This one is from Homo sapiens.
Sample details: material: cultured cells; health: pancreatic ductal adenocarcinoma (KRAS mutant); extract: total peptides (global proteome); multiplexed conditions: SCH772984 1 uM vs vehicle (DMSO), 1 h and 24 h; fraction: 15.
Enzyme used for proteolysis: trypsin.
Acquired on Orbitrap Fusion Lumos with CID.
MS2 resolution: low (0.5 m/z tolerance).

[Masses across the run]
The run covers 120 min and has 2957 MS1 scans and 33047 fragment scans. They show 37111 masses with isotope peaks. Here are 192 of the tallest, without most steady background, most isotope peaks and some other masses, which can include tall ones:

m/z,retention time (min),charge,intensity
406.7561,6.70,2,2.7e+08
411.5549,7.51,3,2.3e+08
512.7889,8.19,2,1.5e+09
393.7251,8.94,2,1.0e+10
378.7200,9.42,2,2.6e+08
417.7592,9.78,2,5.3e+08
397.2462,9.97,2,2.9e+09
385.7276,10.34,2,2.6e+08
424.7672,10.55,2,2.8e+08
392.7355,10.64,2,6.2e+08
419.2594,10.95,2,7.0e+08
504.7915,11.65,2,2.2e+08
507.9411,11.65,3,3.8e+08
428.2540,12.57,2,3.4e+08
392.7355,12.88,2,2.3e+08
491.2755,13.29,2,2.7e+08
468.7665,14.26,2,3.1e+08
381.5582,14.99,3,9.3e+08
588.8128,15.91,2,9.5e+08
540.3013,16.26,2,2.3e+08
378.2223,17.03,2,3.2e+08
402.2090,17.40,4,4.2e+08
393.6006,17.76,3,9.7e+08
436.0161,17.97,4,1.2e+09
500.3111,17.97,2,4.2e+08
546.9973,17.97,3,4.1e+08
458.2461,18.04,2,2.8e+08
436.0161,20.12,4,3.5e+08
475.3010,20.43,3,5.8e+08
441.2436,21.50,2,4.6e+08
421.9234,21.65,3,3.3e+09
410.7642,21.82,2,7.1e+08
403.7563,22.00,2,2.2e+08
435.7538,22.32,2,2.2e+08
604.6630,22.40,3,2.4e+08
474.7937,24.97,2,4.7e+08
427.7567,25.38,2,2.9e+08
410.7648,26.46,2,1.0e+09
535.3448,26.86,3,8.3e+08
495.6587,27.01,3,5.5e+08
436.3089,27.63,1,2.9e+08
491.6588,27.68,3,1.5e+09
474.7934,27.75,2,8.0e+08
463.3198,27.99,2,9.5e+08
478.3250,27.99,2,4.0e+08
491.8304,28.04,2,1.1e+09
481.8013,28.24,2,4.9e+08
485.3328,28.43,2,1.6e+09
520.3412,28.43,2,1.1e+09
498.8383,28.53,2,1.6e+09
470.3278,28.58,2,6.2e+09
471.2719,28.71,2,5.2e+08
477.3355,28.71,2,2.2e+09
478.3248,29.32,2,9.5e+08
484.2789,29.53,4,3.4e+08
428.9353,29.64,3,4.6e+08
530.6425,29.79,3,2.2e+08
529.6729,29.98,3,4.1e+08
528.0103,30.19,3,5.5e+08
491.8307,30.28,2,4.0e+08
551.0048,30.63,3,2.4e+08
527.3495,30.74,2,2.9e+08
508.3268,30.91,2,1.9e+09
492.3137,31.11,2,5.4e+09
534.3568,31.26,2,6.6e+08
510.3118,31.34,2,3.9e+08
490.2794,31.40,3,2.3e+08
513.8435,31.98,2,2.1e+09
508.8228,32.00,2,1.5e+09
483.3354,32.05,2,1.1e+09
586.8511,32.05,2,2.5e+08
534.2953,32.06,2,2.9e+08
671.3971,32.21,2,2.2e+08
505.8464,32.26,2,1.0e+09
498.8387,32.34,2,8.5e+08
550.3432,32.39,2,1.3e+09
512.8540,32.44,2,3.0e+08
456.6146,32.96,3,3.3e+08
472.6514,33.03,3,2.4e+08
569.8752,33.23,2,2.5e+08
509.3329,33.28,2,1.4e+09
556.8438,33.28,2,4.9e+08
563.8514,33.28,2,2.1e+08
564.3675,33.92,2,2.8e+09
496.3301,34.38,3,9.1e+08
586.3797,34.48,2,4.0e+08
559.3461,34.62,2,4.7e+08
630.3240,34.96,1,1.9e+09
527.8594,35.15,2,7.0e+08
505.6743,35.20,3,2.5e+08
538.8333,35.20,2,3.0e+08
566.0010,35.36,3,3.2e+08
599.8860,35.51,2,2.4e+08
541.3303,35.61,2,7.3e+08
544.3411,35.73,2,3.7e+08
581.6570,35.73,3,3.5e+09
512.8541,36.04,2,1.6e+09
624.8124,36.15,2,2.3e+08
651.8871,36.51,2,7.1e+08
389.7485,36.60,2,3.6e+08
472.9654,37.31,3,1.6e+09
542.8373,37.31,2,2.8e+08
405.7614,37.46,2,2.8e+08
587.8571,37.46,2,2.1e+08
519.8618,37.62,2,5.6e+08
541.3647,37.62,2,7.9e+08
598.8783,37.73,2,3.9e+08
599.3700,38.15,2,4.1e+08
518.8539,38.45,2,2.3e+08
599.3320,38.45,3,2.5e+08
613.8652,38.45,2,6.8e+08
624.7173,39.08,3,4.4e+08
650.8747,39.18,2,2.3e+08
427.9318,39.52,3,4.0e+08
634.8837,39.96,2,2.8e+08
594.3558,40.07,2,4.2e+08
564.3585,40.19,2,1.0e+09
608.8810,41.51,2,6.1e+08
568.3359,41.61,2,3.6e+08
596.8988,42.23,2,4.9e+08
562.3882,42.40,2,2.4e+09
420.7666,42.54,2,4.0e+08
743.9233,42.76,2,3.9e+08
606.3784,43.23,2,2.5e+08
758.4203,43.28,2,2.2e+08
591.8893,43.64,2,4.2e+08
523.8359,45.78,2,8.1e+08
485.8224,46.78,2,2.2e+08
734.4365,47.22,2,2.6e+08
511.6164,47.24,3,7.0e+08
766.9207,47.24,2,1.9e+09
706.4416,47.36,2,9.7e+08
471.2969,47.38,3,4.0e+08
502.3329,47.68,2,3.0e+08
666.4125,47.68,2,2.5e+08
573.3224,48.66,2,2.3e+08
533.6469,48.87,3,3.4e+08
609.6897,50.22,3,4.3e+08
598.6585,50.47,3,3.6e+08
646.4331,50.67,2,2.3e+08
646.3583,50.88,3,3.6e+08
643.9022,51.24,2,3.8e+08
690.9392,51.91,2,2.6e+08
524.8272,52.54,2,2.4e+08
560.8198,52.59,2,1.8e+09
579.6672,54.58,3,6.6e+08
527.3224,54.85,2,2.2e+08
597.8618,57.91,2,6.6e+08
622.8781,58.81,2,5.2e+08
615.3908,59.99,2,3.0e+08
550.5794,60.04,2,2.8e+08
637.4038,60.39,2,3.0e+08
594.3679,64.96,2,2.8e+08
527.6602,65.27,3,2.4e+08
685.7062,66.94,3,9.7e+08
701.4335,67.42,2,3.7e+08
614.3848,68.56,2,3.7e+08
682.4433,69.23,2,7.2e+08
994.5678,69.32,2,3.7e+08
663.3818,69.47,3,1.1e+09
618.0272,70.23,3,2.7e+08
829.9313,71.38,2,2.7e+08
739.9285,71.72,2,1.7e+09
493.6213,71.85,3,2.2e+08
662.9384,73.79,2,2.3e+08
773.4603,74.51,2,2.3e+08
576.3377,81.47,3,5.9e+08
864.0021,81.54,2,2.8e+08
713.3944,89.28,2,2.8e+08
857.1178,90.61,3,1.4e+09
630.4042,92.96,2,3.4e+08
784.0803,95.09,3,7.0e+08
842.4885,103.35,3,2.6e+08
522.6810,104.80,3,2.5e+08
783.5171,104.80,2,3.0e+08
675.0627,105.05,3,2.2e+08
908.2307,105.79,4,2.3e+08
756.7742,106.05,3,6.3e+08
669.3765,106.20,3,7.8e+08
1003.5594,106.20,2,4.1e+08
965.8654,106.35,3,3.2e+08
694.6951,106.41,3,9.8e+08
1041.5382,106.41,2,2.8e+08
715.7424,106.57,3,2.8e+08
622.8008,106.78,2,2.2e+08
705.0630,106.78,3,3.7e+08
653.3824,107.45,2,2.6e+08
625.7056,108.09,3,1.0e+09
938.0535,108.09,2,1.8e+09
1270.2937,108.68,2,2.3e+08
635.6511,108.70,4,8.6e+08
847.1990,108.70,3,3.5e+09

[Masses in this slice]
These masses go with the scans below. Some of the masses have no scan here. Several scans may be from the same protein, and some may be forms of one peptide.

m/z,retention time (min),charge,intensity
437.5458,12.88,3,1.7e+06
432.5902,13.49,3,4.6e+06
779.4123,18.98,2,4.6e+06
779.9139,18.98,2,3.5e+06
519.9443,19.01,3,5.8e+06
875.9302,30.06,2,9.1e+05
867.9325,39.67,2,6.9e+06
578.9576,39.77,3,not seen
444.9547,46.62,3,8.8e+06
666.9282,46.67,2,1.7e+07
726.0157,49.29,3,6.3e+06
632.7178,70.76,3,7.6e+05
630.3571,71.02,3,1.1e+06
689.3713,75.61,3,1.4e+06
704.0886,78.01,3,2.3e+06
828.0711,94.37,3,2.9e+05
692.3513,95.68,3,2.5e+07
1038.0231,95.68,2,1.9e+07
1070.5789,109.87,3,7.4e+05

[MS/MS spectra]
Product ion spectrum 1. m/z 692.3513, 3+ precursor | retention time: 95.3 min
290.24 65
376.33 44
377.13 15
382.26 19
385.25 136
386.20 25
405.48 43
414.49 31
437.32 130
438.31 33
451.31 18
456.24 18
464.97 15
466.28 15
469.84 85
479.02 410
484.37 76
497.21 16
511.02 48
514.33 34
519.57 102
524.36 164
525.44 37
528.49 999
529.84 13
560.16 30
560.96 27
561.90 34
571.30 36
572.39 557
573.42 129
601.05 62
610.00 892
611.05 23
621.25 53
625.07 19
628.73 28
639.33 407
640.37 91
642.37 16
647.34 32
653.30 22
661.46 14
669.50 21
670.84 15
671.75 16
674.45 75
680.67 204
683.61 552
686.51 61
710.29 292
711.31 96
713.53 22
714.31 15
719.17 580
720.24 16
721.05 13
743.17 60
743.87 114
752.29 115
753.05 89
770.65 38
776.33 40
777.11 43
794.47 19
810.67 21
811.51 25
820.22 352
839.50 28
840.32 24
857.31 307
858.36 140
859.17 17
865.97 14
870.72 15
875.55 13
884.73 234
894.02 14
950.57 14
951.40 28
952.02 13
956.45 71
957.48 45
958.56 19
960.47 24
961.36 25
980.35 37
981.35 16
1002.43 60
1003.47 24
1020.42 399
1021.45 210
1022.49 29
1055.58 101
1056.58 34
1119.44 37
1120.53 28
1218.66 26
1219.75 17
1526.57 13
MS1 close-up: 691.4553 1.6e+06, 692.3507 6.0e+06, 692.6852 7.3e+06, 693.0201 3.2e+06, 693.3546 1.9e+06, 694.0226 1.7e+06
Labelled peaks:
ion	m/z
y2	290.24
y3	437.32
y4	524.36
y5	639.33
y6	710.29
y7	857.31
y8	1020.42
y9	1119.44
y11²⁺	653.30
y13²⁺	752.29
b1	376.33
b3	572.39
b4	669.50
b7	956.45
b7²⁺	479.02
b8	1055.58
b8²⁺	528.49
b9	1218.66
b9²⁺	610.00
b10²⁺	683.61
b11²⁺	719.17
b12²⁺	776.33
b13²⁺	820.22
y5-H2O	621.25
y8-H2O	1002.43
b8-H2O²⁺	519.57
b10-H2O²⁺	674.45
b14-H2O²⁺	884.73
b1 isotope	377.13
y3 isotope	438.31
y4 isotope	525.44
b3 isotope	573.42
y5 isotope	640.37
y6 isotope	711.31
y7 isotope	858.36
b7 isotope	957.48
y8-H2O isotope	1003.47
y8 isotope	1021.45
b8 isotope	1056.58
y9 isotope	1120.53
b9 isotope	1219.75
Likeliest peptide: (tmtpro)-APVPTGEVYFADSFDR - 99%

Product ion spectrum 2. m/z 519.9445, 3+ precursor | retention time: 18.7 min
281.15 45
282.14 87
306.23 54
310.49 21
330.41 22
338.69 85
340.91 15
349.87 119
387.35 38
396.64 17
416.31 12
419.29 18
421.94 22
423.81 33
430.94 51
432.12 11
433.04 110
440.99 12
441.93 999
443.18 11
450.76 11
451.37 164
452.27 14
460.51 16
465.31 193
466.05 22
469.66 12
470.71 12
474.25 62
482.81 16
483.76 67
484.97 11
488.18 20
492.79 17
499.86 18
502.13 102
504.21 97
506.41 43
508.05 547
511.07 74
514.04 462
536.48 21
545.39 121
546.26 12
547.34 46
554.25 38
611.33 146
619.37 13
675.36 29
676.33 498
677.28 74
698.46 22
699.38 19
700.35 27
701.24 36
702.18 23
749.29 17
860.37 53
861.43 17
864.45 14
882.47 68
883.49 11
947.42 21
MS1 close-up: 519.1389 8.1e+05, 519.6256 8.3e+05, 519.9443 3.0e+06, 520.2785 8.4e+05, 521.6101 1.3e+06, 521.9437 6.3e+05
Labelled peaks:
ion	m/z
y1	451.37
y2	611.33
y2²⁺	306.23
y3	698.46
y3²⁺	349.87
y5	882.47
y5²⁺	441.93
y6²⁺	506.41
b2	547.34
b3	676.33
b3²⁺	338.69
b4²⁺	387.35
b5	860.37
b5²⁺	430.94
b6	947.42
b6²⁺	474.25
b7²⁺	554.25
b6-H2O²⁺	465.31
b7-H2O²⁺	545.39
y5-H2O²⁺ or y5-NH3²⁺	433.04
parent-H2O³⁺	514.04
y1 isotope	452.27
b3 isotope	677.28
b5 isotope	861.43
y5 isotope	883.49
Likeliest peptide: (tmtpro)-NQEPSSC(cam)K(tmtpro) - 99%

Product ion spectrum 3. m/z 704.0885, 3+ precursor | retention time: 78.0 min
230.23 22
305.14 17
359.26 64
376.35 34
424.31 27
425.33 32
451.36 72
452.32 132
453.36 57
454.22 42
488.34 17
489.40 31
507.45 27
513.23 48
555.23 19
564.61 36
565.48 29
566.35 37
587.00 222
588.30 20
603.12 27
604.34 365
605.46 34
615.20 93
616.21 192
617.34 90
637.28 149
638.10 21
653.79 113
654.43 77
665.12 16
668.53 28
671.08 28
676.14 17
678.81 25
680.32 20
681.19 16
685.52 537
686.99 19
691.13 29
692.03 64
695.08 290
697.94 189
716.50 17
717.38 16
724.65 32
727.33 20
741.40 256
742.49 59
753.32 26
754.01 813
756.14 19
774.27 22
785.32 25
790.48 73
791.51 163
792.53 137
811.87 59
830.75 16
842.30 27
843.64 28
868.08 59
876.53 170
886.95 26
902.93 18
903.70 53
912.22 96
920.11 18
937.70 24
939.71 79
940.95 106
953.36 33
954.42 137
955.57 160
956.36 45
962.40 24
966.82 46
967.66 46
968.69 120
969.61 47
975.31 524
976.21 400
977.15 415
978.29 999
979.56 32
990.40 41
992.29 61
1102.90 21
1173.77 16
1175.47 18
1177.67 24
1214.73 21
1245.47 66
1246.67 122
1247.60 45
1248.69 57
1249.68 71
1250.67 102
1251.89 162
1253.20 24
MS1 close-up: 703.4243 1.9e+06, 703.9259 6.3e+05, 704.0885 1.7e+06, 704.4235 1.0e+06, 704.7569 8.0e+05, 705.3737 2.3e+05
Labelled peaks:
ion	m/z
y3	359.26
y7	741.40
y8	1173.77
y11²⁺	754.01
b1	376.35
b2	489.40
b3	604.34
b6	937.70
b7²⁺	685.52
b11²⁺	876.53
b12²⁺	912.22
b13²⁺	968.69
b3 isotope	605.46
y7 isotope	742.49
Likeliest peptide: (tmtpro)-ALDLGYK(tmtpro)PGVEAIR - 99%

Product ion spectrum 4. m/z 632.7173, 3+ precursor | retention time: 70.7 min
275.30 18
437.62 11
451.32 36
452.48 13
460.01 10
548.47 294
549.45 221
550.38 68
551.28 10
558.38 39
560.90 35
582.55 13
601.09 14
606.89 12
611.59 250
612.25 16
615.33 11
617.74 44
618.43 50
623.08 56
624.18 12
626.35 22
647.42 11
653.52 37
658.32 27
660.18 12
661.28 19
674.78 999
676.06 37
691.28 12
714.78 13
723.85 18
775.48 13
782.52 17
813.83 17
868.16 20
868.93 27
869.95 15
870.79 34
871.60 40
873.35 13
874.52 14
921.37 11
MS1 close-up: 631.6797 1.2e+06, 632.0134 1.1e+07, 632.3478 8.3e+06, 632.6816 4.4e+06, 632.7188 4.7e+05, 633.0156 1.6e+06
Labelled peaks:
ion	m/z
y1	451.32
y2 or b2	548.47
y9²⁺ or b9²⁺	674.78
y1 isotope	452.48
Likeliest peptide: (tmtpro)-RSLEAGRC(cam)LPK(tmtpro) as its M+1 isotope - 30% or (tmtpro)-SFNVGRGRGLPK(tmtpro) - 10%
More than one peptide fits the precursor and some of the fragments.

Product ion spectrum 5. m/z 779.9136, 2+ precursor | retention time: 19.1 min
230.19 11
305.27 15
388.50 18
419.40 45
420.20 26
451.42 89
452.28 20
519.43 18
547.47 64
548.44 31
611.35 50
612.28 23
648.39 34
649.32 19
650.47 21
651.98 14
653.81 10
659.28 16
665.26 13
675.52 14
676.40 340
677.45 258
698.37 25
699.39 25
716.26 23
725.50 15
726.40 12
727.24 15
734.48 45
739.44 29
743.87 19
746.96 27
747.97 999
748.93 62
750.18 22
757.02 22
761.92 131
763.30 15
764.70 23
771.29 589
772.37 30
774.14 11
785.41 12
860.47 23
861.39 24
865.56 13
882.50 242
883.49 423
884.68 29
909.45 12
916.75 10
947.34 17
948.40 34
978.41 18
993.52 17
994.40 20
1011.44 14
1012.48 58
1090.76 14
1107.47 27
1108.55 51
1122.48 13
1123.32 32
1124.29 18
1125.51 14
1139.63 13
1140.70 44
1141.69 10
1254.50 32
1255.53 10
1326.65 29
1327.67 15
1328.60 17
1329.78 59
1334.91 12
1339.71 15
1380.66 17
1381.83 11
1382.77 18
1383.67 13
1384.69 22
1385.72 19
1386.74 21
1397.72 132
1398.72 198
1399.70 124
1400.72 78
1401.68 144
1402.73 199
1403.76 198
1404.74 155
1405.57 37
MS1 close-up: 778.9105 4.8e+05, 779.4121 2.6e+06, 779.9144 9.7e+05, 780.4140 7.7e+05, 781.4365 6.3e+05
Labelled peaks:
ion	m/z
y1	451.42
y2	611.35
y3	698.37
y5	882.50
b1	419.40
b2	547.47
b3	676.40
b5	860.47
b7	1107.47
a3	648.39
parent-NH3²⁺	771.29
y1 isotope	452.28
b2 isotope	548.44
y2 isotope	612.28
Likeliest peptide: (tmtpro)-NQEPSSC(cam)K(tmtpro) as its M+1 isotope - 99%

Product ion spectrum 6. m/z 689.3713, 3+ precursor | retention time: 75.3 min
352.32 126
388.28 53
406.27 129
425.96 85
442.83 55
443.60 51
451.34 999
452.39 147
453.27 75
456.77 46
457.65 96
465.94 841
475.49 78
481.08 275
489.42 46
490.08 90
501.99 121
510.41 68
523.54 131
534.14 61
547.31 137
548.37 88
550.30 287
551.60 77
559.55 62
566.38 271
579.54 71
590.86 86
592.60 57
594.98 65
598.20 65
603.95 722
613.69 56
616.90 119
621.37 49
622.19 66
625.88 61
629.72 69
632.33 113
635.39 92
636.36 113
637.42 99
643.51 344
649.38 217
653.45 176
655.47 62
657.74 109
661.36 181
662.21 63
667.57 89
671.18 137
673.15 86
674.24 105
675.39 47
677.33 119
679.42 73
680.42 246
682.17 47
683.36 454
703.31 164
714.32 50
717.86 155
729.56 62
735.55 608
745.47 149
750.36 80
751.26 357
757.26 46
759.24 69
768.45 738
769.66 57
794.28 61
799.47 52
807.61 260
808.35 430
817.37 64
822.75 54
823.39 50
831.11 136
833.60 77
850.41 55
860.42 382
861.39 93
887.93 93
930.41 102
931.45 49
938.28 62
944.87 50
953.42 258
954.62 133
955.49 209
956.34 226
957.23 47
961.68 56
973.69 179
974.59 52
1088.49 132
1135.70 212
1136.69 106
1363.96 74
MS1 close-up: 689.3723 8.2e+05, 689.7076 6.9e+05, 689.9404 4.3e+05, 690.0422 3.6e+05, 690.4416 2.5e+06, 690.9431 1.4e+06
Labelled peaks:
ion	m/z
y1	451.34
y2	566.38
y3	703.31
y3²⁺	352.32
y4	850.41
y4²⁺	425.96
y5²⁺	490.08
y6²⁺	547.31
y7²⁺	603.95
y8²⁺	661.36
y9²⁺	717.86
y11²⁺	831.11
b1	406.27
b3	632.33
b4	745.47
b5	860.42
b6	973.69
b7	1088.49
b10²⁺	751.26
b11²⁺	808.35
parent-H2O³⁺	683.36
y1 isotope	452.39
b5 isotope	861.39
b6 isotope	974.59
Likeliest peptide: (tmtpro)-TPELN(deam)LDQFHDK(tmtpro) - 99%

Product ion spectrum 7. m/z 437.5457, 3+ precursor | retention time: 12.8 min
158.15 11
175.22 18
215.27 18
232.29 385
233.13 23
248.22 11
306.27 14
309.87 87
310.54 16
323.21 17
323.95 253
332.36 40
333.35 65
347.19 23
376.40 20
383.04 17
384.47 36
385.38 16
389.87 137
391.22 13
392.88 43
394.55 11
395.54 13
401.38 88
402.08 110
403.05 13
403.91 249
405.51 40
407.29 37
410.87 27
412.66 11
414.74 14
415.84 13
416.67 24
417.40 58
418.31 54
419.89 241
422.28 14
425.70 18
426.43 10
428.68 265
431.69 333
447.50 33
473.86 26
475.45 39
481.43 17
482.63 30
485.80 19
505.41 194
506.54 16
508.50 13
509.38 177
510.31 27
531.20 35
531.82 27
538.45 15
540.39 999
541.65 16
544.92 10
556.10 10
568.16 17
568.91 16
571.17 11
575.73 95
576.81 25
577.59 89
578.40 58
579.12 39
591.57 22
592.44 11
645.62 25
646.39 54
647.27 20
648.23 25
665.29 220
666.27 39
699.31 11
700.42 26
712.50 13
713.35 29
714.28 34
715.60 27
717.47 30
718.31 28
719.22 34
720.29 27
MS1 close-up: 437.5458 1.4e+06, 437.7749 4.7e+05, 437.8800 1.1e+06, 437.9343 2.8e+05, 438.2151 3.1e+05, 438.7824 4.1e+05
Labelled peaks:
ion	m/z
y2	232.29
y3	347.19
y5	505.41
y6	665.29
y6²⁺	333.35
y7²⁺	402.08
y8²⁺	475.45
b2	509.38
b3	646.39
b3²⁺	323.95
b4²⁺	403.91
b7²⁺	540.39
parent-H2O³⁺	431.69
y5 isotope	506.54
b2 isotope	510.31
b3 isotope	647.27
y6 isotope	666.27
Likeliest peptide: (tmtpro)-GFHC(cam)SADGR - 99%

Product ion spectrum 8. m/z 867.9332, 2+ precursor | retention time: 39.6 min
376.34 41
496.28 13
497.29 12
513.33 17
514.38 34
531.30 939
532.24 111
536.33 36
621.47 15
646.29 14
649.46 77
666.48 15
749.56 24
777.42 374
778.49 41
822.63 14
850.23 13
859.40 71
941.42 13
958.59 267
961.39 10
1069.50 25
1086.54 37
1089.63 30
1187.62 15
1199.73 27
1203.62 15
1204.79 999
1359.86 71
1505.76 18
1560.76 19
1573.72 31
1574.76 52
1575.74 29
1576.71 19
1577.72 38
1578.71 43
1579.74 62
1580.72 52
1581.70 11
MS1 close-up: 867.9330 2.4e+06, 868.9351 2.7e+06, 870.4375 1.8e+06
Labelled peaks:
ion	m/z
y4	531.30
y8	958.59
y9	1086.54
y10	1199.73
y11	1359.86
b1	376.34
b2	536.33
b3	649.46
b4	777.42
b7	1089.63
b8	1204.79
y4-H2O	513.33
y4-NH3	514.38
y9-NH3	1069.50
b8-NH3	1187.62
a3	621.47
a4	749.56
y4 isotope	532.24
b4 isotope	778.49
Likeliest peptide: (tmtpro)-AC(cam)LQPSQDPQMR - 99%

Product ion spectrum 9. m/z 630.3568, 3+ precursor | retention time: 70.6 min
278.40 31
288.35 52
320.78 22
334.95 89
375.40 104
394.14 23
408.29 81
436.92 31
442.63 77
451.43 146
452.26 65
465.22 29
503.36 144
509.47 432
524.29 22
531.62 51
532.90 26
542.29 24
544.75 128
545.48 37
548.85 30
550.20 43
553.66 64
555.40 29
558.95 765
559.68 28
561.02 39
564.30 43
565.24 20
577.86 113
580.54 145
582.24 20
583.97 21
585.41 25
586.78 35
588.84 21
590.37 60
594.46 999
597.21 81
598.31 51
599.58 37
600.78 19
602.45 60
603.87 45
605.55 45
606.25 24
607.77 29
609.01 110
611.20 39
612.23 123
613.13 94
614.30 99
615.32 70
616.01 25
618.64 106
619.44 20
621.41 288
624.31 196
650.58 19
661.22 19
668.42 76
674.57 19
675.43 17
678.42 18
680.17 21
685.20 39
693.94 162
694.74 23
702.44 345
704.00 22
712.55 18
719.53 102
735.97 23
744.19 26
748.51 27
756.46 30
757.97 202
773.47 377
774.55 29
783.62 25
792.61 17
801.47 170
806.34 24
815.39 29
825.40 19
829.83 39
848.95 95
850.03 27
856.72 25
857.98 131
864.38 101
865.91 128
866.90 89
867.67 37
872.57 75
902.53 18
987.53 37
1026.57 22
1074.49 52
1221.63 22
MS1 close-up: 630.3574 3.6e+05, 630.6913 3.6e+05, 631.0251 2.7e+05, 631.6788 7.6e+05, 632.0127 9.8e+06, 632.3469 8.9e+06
Labelled peaks:
ion	m/z
y2	288.35
y3	375.40
y4	503.36
y6	702.44
y7	773.47
y8	872.57
y8²⁺	436.92
y9	987.53
y10	1074.49
y11	1221.63
b2	555.40
b3²⁺	334.95
b4²⁺	408.29
b6²⁺	509.47
b7²⁺	558.95
b8²⁺	594.46
b10²⁺	693.94
b11²⁺	757.97
b12²⁺	801.47
b13²⁺	857.98
y5-NH3	614.30
b13-H2O²⁺	848.95
y7 isotope	774.55
Likeliest peptide: (tmtpro)-HLLFSDVAAQQSLR - 99%

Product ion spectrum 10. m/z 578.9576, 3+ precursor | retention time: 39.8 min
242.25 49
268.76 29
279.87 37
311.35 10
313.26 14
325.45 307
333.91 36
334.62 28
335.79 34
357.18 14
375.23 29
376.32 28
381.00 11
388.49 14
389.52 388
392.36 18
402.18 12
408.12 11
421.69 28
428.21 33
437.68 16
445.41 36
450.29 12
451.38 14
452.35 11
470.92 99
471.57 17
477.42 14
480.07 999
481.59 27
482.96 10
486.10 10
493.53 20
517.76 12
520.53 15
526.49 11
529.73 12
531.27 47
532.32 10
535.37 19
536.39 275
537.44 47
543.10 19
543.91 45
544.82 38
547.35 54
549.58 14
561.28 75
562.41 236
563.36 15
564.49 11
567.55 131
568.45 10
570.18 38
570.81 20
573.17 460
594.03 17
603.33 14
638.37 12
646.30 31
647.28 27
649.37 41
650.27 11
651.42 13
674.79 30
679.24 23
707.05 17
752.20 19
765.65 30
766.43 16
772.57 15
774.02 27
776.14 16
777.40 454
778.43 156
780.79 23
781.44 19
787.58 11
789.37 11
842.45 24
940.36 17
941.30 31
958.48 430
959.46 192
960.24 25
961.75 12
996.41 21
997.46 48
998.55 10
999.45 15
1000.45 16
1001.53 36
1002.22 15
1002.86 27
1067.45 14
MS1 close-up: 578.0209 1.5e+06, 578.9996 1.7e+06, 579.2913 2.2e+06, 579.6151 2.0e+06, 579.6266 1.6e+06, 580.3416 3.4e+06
Same neutral mass as scan 8, at another charge and at about the same time. Shared peaks include that scan's b3, b4, y4 and y8.
Labelled peaks:
ion	m/z
y4	531.27
y5	646.30
y8	958.48
y8²⁺	480.07
y9²⁺	543.91
b3	649.37
b3²⁺	325.45
b4	777.40
y8-H2O²⁺	470.92
b7-H2O²⁺ or b2	536.39
parent-H2O³⁺	573.17
y4 isotope	532.32
b3 isotope	650.27
b4 isotope	778.43
y8 isotope	959.46
Likeliest peptide: (tmtpro)-AC(cam)LQPSQDPQMR - 99%

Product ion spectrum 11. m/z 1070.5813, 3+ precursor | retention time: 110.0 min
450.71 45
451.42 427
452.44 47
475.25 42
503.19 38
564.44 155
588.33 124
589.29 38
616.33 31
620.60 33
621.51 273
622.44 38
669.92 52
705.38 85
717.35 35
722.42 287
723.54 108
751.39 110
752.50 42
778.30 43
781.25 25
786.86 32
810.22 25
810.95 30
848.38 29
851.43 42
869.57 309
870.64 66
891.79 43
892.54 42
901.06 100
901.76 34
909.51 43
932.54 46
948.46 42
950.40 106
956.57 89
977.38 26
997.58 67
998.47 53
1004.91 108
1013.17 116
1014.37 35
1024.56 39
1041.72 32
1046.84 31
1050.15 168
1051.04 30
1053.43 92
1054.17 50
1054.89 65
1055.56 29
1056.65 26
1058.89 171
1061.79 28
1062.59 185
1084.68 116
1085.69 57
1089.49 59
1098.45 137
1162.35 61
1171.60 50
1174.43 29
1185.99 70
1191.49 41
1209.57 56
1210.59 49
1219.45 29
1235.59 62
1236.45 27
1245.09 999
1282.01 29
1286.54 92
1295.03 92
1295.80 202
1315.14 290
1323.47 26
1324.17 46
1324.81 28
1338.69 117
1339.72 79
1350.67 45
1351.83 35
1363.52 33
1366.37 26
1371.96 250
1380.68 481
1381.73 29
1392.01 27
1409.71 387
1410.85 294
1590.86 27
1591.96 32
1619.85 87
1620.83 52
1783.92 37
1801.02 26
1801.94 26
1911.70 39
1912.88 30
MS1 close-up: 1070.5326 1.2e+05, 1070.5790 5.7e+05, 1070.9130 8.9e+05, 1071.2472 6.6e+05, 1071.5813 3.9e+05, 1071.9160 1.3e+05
Labelled peaks:
ion	m/z
y1	451.42
y2	564.44
y3	621.51
y4	722.42
y5	869.57
y6	997.58
y7	1084.68
y11	1590.86
y13	1801.02
y13²⁺	901.06
b2	475.25
b3	588.33
b4	751.39
b6	909.51
b7	1024.56
b9	1209.57
b10	1338.69
b11	1409.71
b13	1619.85
b15²⁺	956.57
b16²⁺	1013.17
b20²⁺	1245.09
b21²⁺	1295.03
b23²⁺	1380.68
b22-H2O²⁺ or b22-NH3²⁺	1315.14
y1 isotope	452.44
b3 isotope	589.29
y3 isotope	622.44
y4 isotope	723.54
b4 isotope	752.50
y5 isotope	870.64
y6 isotope	998.47
y7 isotope	1085.69
b9 isotope	1210.59
b10 isotope	1339.72
b11 isotope	1410.85
b13 isotope	1620.83
y13 isotope	1801.94
Likeliest peptide: (tmtpro)-GIIYGTDGQEAPIYELTSQFTGLK(tmtpro) - 99%

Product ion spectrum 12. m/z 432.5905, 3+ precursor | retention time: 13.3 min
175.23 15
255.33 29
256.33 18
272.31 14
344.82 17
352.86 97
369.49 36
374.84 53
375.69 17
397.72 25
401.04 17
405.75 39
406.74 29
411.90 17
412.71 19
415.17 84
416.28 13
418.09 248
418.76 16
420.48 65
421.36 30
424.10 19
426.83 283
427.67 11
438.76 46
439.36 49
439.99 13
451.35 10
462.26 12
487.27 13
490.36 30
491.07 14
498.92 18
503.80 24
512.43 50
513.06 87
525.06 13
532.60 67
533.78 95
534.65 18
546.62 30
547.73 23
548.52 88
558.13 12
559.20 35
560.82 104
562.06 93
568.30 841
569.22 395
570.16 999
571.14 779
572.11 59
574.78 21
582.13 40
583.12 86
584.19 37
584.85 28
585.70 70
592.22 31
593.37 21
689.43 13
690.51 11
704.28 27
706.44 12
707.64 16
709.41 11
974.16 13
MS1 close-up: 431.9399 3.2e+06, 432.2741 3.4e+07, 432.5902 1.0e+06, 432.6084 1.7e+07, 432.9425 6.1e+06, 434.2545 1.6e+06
Labelled peaks: no assignments
Likeliest peptide: no confident match

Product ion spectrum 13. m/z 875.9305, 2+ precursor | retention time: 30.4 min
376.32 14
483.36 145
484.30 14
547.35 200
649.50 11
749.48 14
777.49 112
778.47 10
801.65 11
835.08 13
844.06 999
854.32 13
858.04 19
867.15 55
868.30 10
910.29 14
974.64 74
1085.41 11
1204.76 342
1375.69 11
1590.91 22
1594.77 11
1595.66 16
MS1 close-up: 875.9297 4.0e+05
Relative to scan 8, the neutral mass is about 15.99 Da heavier. The peaks in common include that scan's b1, b4 and b8. Moved by the same mass: that scan's y4 to 547.35, y8 to 974.64.
Labelled peaks:
ion	m/z
y4	547.35
y8	974.64
b1	376.32
b4	777.49
b8	1204.76
parent-H2O²⁺	867.15
b4 isotope	778.47
Likeliest peptide: (tmtpro)-AC(cam)LQPSQDPQM(ox)R - 90%

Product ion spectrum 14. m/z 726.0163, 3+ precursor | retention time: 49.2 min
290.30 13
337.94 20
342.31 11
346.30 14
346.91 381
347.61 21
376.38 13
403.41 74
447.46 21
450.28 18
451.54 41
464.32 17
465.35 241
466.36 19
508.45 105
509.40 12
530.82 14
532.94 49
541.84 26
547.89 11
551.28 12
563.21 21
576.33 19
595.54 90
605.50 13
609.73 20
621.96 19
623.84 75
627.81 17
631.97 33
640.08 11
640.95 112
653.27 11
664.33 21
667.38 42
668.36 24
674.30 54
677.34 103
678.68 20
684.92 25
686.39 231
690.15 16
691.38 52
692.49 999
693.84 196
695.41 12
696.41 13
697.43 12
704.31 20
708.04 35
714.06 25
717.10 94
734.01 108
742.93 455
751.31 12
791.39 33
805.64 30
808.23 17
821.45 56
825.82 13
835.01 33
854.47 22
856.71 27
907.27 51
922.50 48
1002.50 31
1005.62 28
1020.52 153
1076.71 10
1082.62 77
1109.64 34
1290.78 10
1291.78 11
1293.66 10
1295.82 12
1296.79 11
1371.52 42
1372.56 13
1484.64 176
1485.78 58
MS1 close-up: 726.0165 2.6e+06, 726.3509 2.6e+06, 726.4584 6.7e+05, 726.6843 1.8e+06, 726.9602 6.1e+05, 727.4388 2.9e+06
Labelled peaks:
ion	m/z
y2	508.45
y3	595.54
y4	692.49
y4²⁺	346.91
y5	805.64
y5²⁺	403.41
y13²⁺	856.71
b1	465.35
b3	677.34
b5	821.45
b6	922.50
b7	1082.62
b7²⁺	541.84
b9	1371.52
b9²⁺	686.39
b10	1484.64
b10²⁺	742.93
b11²⁺	791.39
b12²⁺	835.01
b7-H2O²⁺	532.94
b10-H2O²⁺	734.01
b13-H2O²⁺	854.47
b1 isotope	466.36
y2 isotope	509.40
b9 isotope	1372.56
b10 isotope	1485.78
Likeliest peptide: (tmtpro)-C(cam)PDGSTC(cam)C(cam)ELPSGK(tmtpro) - 99%

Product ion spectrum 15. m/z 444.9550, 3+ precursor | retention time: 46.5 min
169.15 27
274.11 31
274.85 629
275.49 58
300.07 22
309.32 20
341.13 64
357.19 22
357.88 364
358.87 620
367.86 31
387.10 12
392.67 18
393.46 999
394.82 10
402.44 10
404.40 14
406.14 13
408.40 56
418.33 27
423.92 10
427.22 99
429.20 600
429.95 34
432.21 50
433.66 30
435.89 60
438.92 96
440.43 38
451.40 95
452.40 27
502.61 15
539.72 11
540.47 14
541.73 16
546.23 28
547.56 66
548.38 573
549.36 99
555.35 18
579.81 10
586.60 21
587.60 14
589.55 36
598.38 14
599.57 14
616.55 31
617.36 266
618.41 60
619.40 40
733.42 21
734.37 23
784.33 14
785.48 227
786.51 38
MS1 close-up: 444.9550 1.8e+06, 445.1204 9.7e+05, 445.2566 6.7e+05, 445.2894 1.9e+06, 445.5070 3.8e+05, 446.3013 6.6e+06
Labelled peaks:
ion	m/z
y1	451.40
y2	548.38
y2²⁺	274.85
y4²⁺	358.87
b1	418.33
b3	546.23
b4	617.36
b4²⁺	309.32
b5²⁺	357.88
b6	785.48
b6²⁺	393.46
parent-H2O³⁺	438.92
y1 isotope	452.40
y2 isotope	549.36
b4 isotope	618.41
b6 isotope	786.51
Likeliest peptide: (tmtpro)-LAGAPAPK(tmtpro) - 99%

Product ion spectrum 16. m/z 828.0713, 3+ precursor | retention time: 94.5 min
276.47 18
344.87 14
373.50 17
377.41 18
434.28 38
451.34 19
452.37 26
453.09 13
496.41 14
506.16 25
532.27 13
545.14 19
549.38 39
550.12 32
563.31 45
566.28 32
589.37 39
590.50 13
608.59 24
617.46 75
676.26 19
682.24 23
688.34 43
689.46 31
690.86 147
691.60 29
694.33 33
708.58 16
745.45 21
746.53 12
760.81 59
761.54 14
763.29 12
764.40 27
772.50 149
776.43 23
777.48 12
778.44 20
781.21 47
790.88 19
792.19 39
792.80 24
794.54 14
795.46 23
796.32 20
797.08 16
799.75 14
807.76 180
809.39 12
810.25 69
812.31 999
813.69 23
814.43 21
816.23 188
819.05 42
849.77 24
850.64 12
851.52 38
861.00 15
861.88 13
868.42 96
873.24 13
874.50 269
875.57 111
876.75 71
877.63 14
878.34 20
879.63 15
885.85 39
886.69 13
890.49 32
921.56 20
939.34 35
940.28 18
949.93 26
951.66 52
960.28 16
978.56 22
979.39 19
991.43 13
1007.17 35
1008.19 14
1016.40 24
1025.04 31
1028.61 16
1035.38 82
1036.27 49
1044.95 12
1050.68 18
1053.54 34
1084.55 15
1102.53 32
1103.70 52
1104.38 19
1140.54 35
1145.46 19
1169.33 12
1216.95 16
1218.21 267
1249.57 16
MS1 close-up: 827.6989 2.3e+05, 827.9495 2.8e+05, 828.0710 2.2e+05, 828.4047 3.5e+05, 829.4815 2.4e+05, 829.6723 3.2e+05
Labelled peaks:
ion	m/z
y4	434.28
y5	563.31
y6	694.33
y8	868.42
y9	939.34
y10	1102.53
b1	452.37
b2	566.28
b4	776.43
b5	890.49
b9²⁺	690.86
b10²⁺	772.50
b11²⁺	807.76
b15²⁺	1025.04
b16²⁺	1053.54
b2-NH3	549.38
b4 isotope	777.48
y9 isotope	940.28
Likeliest peptide: (tmtpro)-FNPLNTNQFYASSMEGTTR - 90%

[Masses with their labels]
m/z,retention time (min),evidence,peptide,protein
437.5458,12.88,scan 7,(tmtpro)-GFHC(cam)SADGR,GRN
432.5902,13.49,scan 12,unlabelled,-
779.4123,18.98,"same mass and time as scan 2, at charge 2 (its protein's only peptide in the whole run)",(tmtpro)-NQEPSSC(cam)K(tmtpro),PSME3IP1 (rests on one peptide)
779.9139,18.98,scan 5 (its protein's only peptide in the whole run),(tmtpro)-NQEPSSC(cam)K(tmtpro) as its M+1 isotope,PSME3IP1 (rests on one peptide)
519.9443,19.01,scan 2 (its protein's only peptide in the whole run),(tmtpro)-NQEPSSC(cam)K(tmtpro),PSME3IP1 (rests on one peptide)
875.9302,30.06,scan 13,(tmtpro)-AC(cam)LQPSQDPQM(ox)R,DNAAF5
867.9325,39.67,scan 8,(tmtpro)-AC(cam)LQPSQDPQMR,DNAAF5
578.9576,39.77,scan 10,(tmtpro)-AC(cam)LQPSQDPQMR,DNAAF5
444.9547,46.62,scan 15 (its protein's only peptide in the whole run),(tmtpro)-LAGAPAPK(tmtpro),PGP (rests on one peptide)
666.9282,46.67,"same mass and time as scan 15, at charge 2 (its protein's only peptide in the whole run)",(tmtpro)-LAGAPAPK(tmtpro),PGP (rests on one peptide)
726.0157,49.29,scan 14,(tmtpro)-C(cam)PDGSTC(cam)C(cam)ELPSGK(tmtpro),GRN
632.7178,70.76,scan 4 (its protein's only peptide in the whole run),(tmtpro)-RSLEAGRC(cam)LPK(tmtpro) as its M+1 isotope (only a guess),"HJURP, if the peptide is right (rests on one peptide)"
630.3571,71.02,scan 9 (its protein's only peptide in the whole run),(tmtpro)-HLLFSDVAAQQSLR,LRRC41 (rests on one peptide)
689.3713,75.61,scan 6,(tmtpro)-TPELN(deam)LDQFHDK(tmtpro),CANX
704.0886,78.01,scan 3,(tmtpro)-ALDLGYK(tmtpro)PGVEAIR,NDUFS1
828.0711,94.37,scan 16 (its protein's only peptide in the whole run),(tmtpro)-FNPLNTNQFYASSMEGTTR,DDB2 (rests on one peptide)
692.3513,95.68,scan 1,(tmtpro)-APVPTGEVYFADSFDR,CANX
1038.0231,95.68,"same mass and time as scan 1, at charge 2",(tmtpro)-APVPTGEVYFADSFDR,CANX
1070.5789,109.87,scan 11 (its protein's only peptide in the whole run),(tmtpro)-GIIYGTDGQEAPIYELTSQFTGLK(tmtpro),CASP8 (rests on one peptide)

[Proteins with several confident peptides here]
- Scans 1 and 6: 2 peptides of Calnexin (CANX, P27824). These scans cover residues 62-77 and 171-182 of its 592 residues.
- Scans 7 and 14: 2 peptides of Progranulin (GRN, P28799). These scans cover residues 102-110 and 215-228 of its 593 residues.